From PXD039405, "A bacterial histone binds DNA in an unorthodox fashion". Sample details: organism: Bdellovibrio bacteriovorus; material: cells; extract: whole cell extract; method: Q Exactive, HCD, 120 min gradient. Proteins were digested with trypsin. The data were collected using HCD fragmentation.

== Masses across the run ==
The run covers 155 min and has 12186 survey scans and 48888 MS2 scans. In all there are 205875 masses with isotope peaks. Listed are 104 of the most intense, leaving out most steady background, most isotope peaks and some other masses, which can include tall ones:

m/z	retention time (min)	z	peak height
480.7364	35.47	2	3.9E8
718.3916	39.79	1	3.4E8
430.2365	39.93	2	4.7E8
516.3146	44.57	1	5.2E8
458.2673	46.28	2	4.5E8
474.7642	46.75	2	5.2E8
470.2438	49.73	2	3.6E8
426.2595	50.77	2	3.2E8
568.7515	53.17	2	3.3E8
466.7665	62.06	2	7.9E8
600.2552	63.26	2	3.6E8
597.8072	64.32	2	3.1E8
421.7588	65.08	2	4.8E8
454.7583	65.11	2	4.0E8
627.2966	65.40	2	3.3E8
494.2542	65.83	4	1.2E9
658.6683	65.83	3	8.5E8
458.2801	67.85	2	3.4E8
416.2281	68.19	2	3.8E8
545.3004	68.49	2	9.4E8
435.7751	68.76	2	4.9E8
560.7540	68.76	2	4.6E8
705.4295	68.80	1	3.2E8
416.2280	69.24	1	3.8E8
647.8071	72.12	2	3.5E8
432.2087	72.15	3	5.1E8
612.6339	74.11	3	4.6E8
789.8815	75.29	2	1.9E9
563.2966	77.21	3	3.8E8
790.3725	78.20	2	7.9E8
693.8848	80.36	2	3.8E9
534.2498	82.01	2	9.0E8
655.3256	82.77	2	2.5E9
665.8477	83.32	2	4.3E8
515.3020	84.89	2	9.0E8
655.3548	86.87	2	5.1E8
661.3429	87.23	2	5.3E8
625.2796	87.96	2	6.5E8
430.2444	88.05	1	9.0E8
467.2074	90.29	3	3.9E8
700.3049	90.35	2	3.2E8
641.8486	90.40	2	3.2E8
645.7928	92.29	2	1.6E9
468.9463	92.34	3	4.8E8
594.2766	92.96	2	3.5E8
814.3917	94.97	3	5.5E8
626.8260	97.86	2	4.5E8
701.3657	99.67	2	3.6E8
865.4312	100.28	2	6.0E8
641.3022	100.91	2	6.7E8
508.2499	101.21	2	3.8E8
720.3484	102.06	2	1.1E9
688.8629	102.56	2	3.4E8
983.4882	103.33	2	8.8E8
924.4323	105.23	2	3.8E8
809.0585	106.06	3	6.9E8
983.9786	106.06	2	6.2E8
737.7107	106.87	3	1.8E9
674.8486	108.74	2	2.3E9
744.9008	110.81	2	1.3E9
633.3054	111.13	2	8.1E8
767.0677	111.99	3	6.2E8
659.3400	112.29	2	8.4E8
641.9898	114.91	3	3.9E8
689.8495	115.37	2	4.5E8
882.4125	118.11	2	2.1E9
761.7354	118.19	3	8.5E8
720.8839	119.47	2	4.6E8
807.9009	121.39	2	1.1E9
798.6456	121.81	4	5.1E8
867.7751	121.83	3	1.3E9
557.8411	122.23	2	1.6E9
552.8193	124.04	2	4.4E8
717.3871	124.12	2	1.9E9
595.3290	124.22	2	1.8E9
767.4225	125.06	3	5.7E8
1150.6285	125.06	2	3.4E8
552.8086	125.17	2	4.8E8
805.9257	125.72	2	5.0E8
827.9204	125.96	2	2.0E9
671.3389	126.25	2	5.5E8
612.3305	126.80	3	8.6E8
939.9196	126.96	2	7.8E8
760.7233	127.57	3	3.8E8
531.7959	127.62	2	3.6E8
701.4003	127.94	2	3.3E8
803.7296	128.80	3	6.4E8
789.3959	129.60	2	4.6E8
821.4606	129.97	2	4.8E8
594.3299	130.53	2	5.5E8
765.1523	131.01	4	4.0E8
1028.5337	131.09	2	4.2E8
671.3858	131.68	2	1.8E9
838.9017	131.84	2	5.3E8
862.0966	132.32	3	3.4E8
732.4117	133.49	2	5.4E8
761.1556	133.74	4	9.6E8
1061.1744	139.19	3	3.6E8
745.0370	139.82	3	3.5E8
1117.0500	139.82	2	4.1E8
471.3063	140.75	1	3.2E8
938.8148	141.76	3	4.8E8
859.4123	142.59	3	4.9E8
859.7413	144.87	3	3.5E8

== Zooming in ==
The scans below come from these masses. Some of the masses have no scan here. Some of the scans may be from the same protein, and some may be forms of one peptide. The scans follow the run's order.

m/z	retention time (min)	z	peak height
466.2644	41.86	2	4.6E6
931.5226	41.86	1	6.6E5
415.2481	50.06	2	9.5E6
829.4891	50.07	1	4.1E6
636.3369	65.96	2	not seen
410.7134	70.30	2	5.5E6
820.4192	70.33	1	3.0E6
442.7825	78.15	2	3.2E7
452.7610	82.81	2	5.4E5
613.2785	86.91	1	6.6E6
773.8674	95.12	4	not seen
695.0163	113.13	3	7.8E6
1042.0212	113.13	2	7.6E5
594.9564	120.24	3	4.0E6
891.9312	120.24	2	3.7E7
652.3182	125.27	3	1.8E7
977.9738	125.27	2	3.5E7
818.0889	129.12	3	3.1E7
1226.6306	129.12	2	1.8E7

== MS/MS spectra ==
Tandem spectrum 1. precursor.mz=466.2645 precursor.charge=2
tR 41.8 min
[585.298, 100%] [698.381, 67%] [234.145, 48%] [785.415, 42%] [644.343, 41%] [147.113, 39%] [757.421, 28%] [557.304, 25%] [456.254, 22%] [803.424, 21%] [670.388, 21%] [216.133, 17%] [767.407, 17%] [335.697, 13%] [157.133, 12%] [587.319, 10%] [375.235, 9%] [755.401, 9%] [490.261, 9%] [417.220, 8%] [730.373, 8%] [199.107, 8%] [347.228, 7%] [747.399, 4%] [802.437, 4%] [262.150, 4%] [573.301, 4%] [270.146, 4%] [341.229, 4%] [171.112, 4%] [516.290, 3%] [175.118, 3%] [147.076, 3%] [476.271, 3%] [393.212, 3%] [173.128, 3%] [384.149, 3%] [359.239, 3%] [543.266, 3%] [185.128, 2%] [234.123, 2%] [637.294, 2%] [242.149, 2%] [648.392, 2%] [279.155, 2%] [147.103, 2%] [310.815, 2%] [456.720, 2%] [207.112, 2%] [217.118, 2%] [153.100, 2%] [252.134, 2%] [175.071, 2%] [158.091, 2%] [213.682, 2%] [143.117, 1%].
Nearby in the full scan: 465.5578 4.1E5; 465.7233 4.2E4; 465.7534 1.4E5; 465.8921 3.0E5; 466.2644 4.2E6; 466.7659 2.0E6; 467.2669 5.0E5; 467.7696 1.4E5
Sequences that fit:
#1 AIRDELSK (99%)
Protein: Branched-chain amino acid ABC transporter, amino acid-binding protein (Bd3385, Q6MHZ9)
Peak assignments:
ion	m/z
y1	147.113
y2	234.145
y3	347.228
y4	476.271
y6	747.399
b2	185.128
b3	341.229
b4	456.254
b5	585.298
b6	698.381
b7	785.415
b7++	393.212
y2-H2O	216.133
y2-NH3	217.118
y6-NH3	730.373
b7-H2O	767.407
a2	157.133
a5	557.304
a6	670.388
a7	757.421

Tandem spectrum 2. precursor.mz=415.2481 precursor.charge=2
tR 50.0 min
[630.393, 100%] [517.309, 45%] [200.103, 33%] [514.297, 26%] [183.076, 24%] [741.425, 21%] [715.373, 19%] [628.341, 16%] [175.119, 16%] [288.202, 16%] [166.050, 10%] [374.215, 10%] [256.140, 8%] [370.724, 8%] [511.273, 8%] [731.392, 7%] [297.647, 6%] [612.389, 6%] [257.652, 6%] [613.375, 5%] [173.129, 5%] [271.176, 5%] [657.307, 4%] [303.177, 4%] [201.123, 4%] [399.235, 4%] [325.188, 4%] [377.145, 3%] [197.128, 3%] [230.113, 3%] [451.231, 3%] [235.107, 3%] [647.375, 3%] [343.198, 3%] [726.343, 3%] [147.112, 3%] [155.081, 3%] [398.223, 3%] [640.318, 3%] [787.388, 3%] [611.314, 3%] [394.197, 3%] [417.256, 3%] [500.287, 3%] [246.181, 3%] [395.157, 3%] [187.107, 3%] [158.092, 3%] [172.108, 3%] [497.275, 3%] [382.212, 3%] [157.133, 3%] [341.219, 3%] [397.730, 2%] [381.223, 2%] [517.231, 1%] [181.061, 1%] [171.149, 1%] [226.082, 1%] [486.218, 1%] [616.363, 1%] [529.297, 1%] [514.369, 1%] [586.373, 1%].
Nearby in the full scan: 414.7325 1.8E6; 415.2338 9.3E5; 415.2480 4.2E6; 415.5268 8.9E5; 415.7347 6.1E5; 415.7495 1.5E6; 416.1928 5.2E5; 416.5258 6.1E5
Sequences that fit:
#1 AQLTQIR (95%)
Protein: Branched-chain amino acid ABC transporter, amino acid-binding protein (Bd3385, Q6MHZ9)
Peak assignments:
ion	m/z
y1	175.119
y2	288.202
y4	517.309
y5	630.393
b2	200.103
y1-NH3	158.092
y2-NH3	271.176
y3-NH3	399.235
y4-NH3	500.287
y6-NH3	741.425
y6-H2O++	370.724
b2-NH3	183.076
a2	172.108
int. TQ	230.113
int. QLT-H2O	325.188
int. QLT	343.198

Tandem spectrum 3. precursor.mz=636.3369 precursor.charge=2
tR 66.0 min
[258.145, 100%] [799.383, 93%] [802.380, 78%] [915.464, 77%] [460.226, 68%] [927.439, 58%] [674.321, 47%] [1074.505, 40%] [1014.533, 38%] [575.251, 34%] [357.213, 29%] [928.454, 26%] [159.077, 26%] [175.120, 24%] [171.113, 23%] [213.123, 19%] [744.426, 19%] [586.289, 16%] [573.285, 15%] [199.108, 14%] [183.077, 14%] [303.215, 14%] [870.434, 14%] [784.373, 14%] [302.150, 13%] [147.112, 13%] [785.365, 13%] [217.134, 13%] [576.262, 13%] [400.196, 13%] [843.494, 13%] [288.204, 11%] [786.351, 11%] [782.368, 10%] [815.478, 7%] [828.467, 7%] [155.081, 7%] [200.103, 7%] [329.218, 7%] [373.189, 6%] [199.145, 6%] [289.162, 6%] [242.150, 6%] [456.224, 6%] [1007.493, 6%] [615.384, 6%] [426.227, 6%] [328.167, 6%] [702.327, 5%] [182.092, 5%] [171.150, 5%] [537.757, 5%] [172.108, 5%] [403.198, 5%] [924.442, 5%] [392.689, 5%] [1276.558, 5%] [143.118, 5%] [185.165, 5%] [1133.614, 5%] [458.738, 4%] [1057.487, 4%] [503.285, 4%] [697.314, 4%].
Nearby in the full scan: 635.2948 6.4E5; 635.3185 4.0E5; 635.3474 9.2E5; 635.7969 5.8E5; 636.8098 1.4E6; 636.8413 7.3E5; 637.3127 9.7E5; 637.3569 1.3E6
Sequences that fit:
#1 SAVVIQVDGNNR (99%)
Protein: Branched-chain amino acid ABC transporter, amino acid-binding protein (Bd3385, Q6MHZ9)
Peak assignments:
ion	m/z
y1	175.120
y2	289.162
y4	460.226
y5	575.251
y6	674.321
y7	802.380
y8	915.464
y9	1014.533
b2	159.077
b3	258.145
b4	357.213
y7-H2O	784.373
y7-H2O++	392.689
a4	329.218
int. AV-CO	143.118
int. AV	171.113
int. VV-CO	171.150
int. VV	199.145
int. IQ	242.150
Likely co-fragmented peptide: TPFGAPEFHNR (2+), giving b2 199.108, b4 403.198, y4 573.285, y5 702.327, y6 799.383, y8 927.439, y9 1074.505

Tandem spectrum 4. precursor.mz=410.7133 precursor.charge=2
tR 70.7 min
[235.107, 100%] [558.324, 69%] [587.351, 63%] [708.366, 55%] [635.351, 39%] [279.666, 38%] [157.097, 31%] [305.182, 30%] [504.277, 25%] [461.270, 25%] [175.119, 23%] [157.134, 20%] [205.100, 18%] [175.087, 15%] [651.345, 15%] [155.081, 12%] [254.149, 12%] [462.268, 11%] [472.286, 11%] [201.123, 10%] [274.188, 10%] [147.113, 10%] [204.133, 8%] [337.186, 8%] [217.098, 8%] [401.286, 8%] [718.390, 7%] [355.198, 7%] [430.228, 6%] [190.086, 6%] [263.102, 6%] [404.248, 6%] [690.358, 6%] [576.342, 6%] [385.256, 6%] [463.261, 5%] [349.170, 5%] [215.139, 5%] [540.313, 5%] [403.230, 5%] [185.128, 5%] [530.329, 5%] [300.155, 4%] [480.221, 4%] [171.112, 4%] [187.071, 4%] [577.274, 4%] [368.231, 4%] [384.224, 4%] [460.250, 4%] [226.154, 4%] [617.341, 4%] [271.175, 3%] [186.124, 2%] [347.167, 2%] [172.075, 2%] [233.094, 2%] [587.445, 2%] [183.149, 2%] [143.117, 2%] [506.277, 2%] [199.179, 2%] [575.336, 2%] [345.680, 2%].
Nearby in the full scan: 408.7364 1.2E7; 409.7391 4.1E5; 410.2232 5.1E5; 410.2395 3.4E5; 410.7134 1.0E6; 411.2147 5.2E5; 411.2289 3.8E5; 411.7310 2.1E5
Sequences that fit:
#1 DFPGVTGK (99%)
Protein: Branched-chain amino acid ABC transporter, amino acid-binding protein (Bd3385, Q6MHZ9)
Peak assignments:
ion	m/z
y1	147.113
y2	204.133
y3	305.182
y4	404.248
y5	461.270
y6	558.324
y6++	279.666
b2	263.102
y2-H2O	186.124
y6-H2O	540.313
a2	235.107
int. PGV	254.149
int. PGVT	355.198

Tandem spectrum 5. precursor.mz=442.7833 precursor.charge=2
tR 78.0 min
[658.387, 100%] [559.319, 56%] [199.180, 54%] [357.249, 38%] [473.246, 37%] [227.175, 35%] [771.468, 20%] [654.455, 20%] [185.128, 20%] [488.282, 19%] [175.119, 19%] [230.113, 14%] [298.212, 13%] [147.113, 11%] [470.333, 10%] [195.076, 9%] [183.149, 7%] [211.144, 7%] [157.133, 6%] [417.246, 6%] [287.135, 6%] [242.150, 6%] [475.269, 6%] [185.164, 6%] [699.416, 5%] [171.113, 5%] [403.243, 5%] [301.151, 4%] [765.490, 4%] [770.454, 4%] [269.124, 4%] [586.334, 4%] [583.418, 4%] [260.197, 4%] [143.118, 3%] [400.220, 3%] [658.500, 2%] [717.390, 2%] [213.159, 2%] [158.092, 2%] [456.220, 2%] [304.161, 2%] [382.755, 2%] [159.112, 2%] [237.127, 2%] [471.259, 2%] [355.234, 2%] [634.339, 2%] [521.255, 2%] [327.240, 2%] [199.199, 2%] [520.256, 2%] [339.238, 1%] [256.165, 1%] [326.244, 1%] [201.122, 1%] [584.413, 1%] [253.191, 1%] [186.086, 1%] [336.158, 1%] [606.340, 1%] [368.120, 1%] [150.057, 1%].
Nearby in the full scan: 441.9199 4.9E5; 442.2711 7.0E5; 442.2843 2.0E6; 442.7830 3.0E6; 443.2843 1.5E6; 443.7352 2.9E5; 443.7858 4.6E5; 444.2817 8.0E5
Sequences that fit:
#1 ILVAAIER (99%)
Protein: Branched-chain amino acid ABC transporter, amino acid-binding protein (Bd3385, Q6MHZ9)
Peak assignments:
ion	m/z
y1	175.119
y2	304.161
y3	417.246
y4	488.282
y5	559.319
y6	658.387
y7	771.468
b2	227.175
b3	326.244
y1-NH3	158.092
y2-NH3	287.135
y3-NH3	400.220
y4-NH3	471.259
a2	199.180
int. VA-CO	143.118
int. AI-CO	157.133
int. VA	171.113
int. AI	185.128
int. LV-CO	185.164
int. LV	213.159
int. VAA	242.150
int. AAI	256.165
int. LVAA	355.234

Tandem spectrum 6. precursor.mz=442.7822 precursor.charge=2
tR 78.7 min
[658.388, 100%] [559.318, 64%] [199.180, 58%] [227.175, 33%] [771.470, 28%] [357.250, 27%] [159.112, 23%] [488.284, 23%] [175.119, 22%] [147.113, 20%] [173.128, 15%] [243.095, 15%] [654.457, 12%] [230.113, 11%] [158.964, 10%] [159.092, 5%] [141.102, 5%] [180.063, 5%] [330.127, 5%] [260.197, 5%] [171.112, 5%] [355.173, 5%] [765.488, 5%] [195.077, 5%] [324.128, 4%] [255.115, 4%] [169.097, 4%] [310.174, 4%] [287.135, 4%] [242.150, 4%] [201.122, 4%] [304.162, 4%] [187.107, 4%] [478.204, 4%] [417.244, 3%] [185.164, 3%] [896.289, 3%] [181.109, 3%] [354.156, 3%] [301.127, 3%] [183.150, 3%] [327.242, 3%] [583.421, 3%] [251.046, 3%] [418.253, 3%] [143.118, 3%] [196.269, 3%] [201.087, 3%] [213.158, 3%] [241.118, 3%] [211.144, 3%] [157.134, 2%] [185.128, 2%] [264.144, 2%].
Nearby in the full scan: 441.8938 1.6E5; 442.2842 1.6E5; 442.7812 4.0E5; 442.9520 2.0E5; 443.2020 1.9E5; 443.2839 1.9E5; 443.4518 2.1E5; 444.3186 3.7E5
The same precursor as scan 5. The peaks in common include that scan's b2, y1, y2, y3, y4, y5, y6 and y7.
Sequences that fit:
#1 ILVAAIER (99%)
Protein: Branched-chain amino acid ABC transporter, amino acid-binding protein (Bd3385, Q6MHZ9)
Peak assignments:
ion	m/z
y1	175.119
y2	304.162
y3	417.244
y4	488.284
y5	559.318
y6	658.388
y7	771.470
b2	227.175
y2-NH3	287.135
a2	199.180
int. VA-CO	143.118
int. AI-CO	157.134
int. VA	171.112
int. AI	185.128
int. LV-CO	185.164
int. LV	213.158
int. VAA	242.150

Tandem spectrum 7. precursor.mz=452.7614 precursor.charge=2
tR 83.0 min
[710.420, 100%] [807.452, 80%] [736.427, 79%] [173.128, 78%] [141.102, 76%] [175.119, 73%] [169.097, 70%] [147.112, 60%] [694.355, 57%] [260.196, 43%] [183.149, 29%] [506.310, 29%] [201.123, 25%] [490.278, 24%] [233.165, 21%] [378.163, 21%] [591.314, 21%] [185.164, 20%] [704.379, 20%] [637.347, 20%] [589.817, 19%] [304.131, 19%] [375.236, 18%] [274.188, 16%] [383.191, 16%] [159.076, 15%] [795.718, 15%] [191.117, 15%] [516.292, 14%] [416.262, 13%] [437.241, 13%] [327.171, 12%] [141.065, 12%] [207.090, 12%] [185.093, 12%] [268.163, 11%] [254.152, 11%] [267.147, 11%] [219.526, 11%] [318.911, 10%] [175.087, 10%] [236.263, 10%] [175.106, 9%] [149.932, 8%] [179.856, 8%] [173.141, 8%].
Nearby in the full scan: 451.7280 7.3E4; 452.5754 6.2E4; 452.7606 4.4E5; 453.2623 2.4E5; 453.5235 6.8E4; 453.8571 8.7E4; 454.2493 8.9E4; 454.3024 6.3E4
Sequences that fit:
#1 PAVTEFIK (95%)
Protein: Branched-chain amino acid ABC transporter, amino acid-binding protein (Bd3385, Q6MHZ9)
Peak assignments:
ion	m/z
y1	147.112
y2	260.196
y5	637.347
y6	736.427
y7	807.452
b2	169.097
b3	268.163
a2	141.102
int. TEF	378.163

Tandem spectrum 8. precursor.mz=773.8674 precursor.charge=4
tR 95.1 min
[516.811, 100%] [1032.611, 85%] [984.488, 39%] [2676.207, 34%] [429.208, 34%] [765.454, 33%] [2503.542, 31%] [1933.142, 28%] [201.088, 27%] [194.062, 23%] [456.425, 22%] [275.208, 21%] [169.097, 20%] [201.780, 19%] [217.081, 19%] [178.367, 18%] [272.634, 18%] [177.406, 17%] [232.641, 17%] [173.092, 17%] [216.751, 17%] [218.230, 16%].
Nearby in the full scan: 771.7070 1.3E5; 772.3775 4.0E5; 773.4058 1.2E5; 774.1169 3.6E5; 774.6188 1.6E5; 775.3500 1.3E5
Sequences that fit:
#1 EAINGNYYSNHYTTESTDPAVTEFIKK (60%)
Protein: Branched-chain amino acid ABC transporter, amino acid-binding protein (Bd3385, Q6MHZ9), if the peptide is right
Peak assignments:
ion	m/z
y2	275.208
y6	765.454
y9	1032.611
y9++	516.811
b2	201.088
a2	173.092
int. PA	169.097
int. ES	217.081

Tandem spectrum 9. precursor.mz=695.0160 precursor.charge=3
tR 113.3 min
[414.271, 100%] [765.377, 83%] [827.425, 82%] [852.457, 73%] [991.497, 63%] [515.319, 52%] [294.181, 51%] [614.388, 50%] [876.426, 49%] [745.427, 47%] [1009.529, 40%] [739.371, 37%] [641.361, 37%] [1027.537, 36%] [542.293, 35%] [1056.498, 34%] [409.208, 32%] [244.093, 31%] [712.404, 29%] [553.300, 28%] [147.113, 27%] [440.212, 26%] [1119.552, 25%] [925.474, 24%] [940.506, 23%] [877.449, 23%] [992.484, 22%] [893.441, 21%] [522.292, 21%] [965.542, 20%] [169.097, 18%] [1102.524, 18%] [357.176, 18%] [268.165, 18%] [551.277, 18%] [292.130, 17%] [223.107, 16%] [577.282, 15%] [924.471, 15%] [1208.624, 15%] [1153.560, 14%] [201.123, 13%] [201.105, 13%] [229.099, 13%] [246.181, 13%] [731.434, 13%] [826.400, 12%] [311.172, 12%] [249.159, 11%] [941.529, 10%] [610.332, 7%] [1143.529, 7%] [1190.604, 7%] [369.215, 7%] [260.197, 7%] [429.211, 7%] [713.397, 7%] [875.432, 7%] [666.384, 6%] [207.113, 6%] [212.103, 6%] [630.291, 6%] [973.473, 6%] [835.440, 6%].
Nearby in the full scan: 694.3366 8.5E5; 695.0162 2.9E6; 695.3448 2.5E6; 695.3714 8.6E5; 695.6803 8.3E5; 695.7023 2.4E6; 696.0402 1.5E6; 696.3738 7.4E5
Sequences that fit:
#1 KGGGEIVADLSYQAGDIDFK (99%)
Protein: Branched-chain amino acid ABC transporter, amino acid-binding protein (Bd3385, Q6MHZ9)
Peak assignments:
ion	m/z
y1	147.113
y2	294.181
y3	409.208
y4	522.292
y7	765.377
y8	893.441
y9	1056.498
y10	1143.529
b5	429.211
b6	542.293
b7	641.361
b8	712.404
b9	827.425
b10	940.506
b11	1027.537
b12	1190.604
y8-H2O	875.432
b2-NH3	169.097
b11-H2O	1009.529
int. LS	201.123
int. GGE	244.093
int. YQ	292.130
int. GGEI	357.176
Likely co-fragmented peptide: GNKPNVELIQDMMVTPAVK (3+), giving y2 246.181, y4 414.271, y5 515.319, b6 610.332, y6 614.388, b7 739.371, y7 745.427, b8 852.457, b9 965.542, y9 991.497, y10 1119.552, b11 1208.624

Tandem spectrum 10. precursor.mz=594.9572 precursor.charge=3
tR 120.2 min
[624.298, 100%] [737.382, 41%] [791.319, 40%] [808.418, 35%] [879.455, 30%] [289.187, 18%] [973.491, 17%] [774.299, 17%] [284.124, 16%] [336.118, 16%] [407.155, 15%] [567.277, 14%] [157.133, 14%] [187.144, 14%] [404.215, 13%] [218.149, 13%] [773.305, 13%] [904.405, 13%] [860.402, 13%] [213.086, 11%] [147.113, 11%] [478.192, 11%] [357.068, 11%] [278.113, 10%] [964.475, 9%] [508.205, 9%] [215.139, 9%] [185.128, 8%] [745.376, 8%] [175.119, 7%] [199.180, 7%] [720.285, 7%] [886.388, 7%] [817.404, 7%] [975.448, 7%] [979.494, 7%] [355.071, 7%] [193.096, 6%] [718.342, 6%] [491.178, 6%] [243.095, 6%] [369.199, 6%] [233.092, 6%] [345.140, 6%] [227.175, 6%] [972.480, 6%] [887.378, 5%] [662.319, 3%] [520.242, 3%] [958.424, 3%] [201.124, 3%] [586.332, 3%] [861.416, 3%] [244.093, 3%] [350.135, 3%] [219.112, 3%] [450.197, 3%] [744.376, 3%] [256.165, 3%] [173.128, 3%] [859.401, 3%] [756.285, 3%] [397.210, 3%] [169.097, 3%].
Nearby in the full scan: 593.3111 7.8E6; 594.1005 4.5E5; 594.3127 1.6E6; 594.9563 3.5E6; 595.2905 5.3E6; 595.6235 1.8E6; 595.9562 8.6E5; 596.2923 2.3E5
Sequences that fit:
#1 YNETPDALAALGYDAAK (99%)
Protein: Branched-chain amino acid ABC transporter, amino acid-binding protein (Bd3385, Q6MHZ9)
Peak assignments:
ion	m/z
y1	147.113
y2	218.149
y3	289.187
y4	404.215
y5	567.277
y6	624.298
y7	737.382
y7++	369.199
y8	808.418
y9	879.455
b2	278.113
b3	407.155
b4	508.205
b6	720.285
b7	791.319
b8	904.405
b9	975.448
y2-NH3	201.124
y15-H2O++	744.376
b4-NH3	491.178
b7-H2O	773.305
b7-NH3	774.299
b8-H2O	886.388
b8-NH3	887.378
b9-NH3	958.424
int. AL-CO	157.133
int. AL	185.128
int. PD	213.086
int. NE	244.093
int. ALA	256.165
int. PDA	284.124
int. GYD	336.118
int. NET	345.140
int. YDA	350.135
int. PDAL	397.210

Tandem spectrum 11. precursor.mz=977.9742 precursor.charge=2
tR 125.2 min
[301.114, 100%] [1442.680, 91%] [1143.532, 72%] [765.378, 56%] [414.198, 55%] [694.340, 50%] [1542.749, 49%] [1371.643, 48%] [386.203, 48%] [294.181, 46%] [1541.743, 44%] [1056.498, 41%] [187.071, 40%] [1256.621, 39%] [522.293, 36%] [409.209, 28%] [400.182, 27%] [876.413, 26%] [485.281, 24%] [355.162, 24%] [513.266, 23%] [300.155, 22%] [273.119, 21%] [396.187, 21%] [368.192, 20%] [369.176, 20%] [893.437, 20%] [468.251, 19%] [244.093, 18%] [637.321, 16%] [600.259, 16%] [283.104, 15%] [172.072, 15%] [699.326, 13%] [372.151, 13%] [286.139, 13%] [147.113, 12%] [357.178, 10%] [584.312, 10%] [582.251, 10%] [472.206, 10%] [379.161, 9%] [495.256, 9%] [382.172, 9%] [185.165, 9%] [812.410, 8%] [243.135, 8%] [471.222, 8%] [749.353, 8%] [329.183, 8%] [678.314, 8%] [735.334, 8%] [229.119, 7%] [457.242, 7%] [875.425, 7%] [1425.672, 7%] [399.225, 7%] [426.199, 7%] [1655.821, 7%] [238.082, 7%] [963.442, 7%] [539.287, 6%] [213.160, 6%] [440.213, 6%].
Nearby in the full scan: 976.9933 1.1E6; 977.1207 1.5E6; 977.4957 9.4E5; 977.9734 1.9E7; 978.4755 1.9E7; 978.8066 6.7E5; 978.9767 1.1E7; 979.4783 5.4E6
Against scan 9, this peptide measures about 128.09 Da lighter. The peaks in common include scan 9's y1, y2, y3, y4, y7, y8, y9 and y10. Shifted by that mass: that scan's b5 to 301.114 (b4 here), b6 to 414.198 (b5 here), b7 to 513.266 (b6 here), b9 to 699.326 (b8 here), b10 to 812.410 (b9 here).
Sequences that fit:
#1 GGGEIVADLSYQAGDIDFK (99%)
Protein: Branched-chain amino acid ABC transporter, amino acid-binding protein (Bd3385, Q6MHZ9)
Peak assignments:
ion	m/z
y1	147.113
y2	294.181
y3	409.209
y4	522.293
y5	637.321
y6	694.340
y7	765.378
y8	893.437
y9	1056.498
y10	1143.532
y11	1256.621
y12	1371.643
y13	1442.680
y14	1541.743
b3	172.072
b4	301.114
b5	414.198
b6	513.266
b8	699.326
b9	812.410
y8-H2O	875.425
y8-NH3	876.413
b4-H2O	283.104
b5-H2O	396.187
b6-H2O	495.256
a4	273.119
a5	386.203
int. IV-CO	185.165
int. GE	187.071
int. IV	213.160
int. DL	229.119
int. EI	243.135
int. GGE	244.093
int. VAD	286.139
int. GEI	300.155
int. GGEI	357.178
int. QAGD	372.151
int. SYQ	379.161
int. GEIV	399.225
y14 M+1	1542.749

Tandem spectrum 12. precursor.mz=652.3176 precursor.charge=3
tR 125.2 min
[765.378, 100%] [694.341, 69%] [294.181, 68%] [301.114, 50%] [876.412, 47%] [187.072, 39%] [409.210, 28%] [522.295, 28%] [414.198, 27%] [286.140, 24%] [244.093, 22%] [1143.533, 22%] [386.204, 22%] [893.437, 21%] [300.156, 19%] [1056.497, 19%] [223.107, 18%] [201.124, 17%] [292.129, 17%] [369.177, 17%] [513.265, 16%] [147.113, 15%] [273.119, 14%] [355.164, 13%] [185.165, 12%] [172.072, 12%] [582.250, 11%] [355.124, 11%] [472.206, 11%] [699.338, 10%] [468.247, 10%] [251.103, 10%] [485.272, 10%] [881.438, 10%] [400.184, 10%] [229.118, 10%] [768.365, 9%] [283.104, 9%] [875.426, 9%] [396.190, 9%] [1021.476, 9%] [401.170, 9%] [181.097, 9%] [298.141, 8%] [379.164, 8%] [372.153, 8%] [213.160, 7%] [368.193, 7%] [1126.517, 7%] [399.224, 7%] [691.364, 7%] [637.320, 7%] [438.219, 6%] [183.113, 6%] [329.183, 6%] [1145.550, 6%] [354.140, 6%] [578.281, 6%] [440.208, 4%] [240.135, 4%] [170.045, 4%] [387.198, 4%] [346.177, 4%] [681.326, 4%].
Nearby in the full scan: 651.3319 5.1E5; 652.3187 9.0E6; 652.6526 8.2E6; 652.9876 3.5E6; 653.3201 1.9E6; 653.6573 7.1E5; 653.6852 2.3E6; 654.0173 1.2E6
Same neutral mass as scan 11, in a different charge state and at about the same time. Recurring here: that scan's y3, y4, y5, y6, y7, y8, y9 and y10.
Sequences that fit:
#1 GGGEIVADLSYQAGDIDFK (99%)
Protein: Branched-chain amino acid ABC transporter, amino acid-binding protein (Bd3385, Q6MHZ9)
Peak assignments:
ion	m/z
y1	147.113
y2	294.181
y3	409.210
y4	522.295
y5	637.320
y6	694.341
y7	765.378
y8	893.437
y9	1056.497
y10	1143.533
b3	172.072
b4	301.114
b5	414.198
b6	513.265
b8	699.338
y8-H2O	875.426
y8-NH3	876.412
y8-H2O++	438.219
b4-H2O	283.104
b5-H2O	396.190
b8-H2O	681.326
b10-H2O	881.438
a4	273.119
a5	386.204
a6	485.272
int. LS-H2O	183.113
int. IV-CO	185.165
int. GE	187.072
int. LS	201.124
int. IV	213.160
int. SY-CO	223.107
int. DL	229.118
int. GGE	244.093
int. SY	251.103
int. VAD	286.140
int. YQ	292.129
int. GEI	300.156
int. QAGD	372.153
int. SYQ	379.164
int. GEIV	399.224
int. GDID	401.170

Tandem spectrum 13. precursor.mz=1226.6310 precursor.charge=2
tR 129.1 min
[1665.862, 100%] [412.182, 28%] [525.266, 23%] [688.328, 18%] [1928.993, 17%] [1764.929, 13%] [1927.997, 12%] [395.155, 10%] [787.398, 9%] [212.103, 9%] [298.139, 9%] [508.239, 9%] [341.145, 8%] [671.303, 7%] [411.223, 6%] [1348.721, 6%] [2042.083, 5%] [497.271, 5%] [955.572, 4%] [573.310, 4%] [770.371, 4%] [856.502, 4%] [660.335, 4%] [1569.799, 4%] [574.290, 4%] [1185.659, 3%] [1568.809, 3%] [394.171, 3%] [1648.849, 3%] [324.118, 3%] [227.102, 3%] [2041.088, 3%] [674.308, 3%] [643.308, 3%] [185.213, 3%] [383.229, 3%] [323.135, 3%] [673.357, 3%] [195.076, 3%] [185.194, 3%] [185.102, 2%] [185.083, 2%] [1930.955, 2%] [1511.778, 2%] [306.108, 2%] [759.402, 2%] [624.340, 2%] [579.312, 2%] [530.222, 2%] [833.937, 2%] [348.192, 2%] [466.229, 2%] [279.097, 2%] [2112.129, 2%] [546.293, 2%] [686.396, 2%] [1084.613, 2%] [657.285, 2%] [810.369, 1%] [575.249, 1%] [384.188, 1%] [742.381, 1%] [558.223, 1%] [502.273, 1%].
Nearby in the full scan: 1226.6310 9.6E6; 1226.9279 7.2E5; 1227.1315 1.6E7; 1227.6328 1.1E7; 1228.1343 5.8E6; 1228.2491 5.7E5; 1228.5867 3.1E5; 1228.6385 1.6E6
Sequences that fit:
#1 NPEAIYVPGYYTEVGLIAQQAR (99%)
Protein: Branched-chain amino acid ABC transporter, amino acid-binding protein (Bd3385, Q6MHZ9)
Peak assignments:
ion	m/z
y4	502.273
y5	573.310
y6	686.396
y8	856.502
y9	955.572
y10	1084.613
y11	1185.659
y12	1348.721
y13	1511.778
y14	1568.809
y15	1665.862
y16	1764.929
y17	1927.997
y18	2041.088
y19	2112.129
b2	212.103
b3	341.145
b4	412.182
b5	525.266
b6	688.328
b7	787.398
b2-NH3	195.076
b3-H2O	323.135
b3-NH3	324.118
b4-H2O	394.171
b4-NH3	395.155
b5-NH3	508.239
b6-NH3	671.303
b7-NH3	770.371
a4	384.188
a5	497.271
a6	660.335
a7	759.402
int. PE	227.102
int. PEA	298.139
int. AIY	348.192
int. PEAI	411.223
int. PEAIY	574.290
int. PEAIYV	673.357
y14 M+1	1569.799
y17 M+1	1928.993
y18 M+1	2042.083

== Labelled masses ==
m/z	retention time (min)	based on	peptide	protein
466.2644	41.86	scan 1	AIRDELSK	Branched-chain amino acid ABC transporter, amino acid-binding protein (Q6MHZ9)
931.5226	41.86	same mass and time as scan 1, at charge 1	AIRDELSK	Branched-chain amino acid ABC transporter, amino acid-binding protein (Q6MHZ9)
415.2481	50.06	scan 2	AQLTQIR	Branched-chain amino acid ABC transporter, amino acid-binding protein (Q6MHZ9)
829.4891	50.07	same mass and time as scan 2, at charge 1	AQLTQIR	Branched-chain amino acid ABC transporter, amino acid-binding protein (Q6MHZ9)
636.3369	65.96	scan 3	SAVVIQVDGNNR	Branched-chain amino acid ABC transporter, amino acid-binding protein (Q6MHZ9)
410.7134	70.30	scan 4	DFPGVTGK	Branched-chain amino acid ABC transporter, amino acid-binding protein (Q6MHZ9)
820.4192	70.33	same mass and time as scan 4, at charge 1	DFPGVTGK	Branched-chain amino acid ABC transporter, amino acid-binding protein (Q6MHZ9)
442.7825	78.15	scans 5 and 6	ILVAAIER	Branched-chain amino acid ABC transporter, amino acid-binding protein (Q6MHZ9)
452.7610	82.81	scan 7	PAVTEFIK	Branched-chain amino acid ABC transporter, amino acid-binding protein (Q6MHZ9)
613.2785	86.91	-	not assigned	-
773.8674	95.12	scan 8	EAINGNYYSNHYTTESTDPAVTEFIKK (uncertain)	Branched-chain amino acid ABC transporter, amino acid-binding protein (Q6MHZ9), if the peptide is right
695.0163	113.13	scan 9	KGGGEIVADLSYQAGDIDFK	Branched-chain amino acid ABC transporter, amino acid-binding protein (Q6MHZ9)
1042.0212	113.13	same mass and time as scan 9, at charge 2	KGGGEIVADLSYQAGDIDFK	Branched-chain amino acid ABC transporter, amino acid-binding protein (Q6MHZ9)
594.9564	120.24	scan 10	YNETPDALAALGYDAAK	Branched-chain amino acid ABC transporter, amino acid-binding protein (Q6MHZ9)
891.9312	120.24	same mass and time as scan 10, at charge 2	YNETPDALAALGYDAAK	Branched-chain amino acid ABC transporter, amino acid-binding protein (Q6MHZ9)
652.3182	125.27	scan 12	GGGEIVADLSYQAGDIDFK	Branched-chain amino acid ABC transporter, amino acid-binding protein (Q6MHZ9)
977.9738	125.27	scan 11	GGGEIVADLSYQAGDIDFK	Branched-chain amino acid ABC transporter, amino acid-binding protein (Q6MHZ9)
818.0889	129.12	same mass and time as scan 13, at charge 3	NPEAIYVPGYYTEVGLIAQQAR	Branched-chain amino acid ABC transporter, amino acid-binding protein (Q6MHZ9)
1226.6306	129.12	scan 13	NPEAIYVPGYYTEVGLIAQQAR	Branched-chain amino acid ABC transporter, amino acid-binding protein (Q6MHZ9)

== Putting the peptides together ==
- Scans 1, 2, 3, 4, 5, 6, 7, 9, 10, 11, 12 and 13: 10 peptides of Branched-chain amino acid ABC transporter, amino acid-binding protein (Bd3385, Q6MHZ9). These scans cover residues 187-213, 216-237, 280-287, 293-317, 325-332, 335-342 and 354-365 of its 373 residues. Scan 8 may belong here too.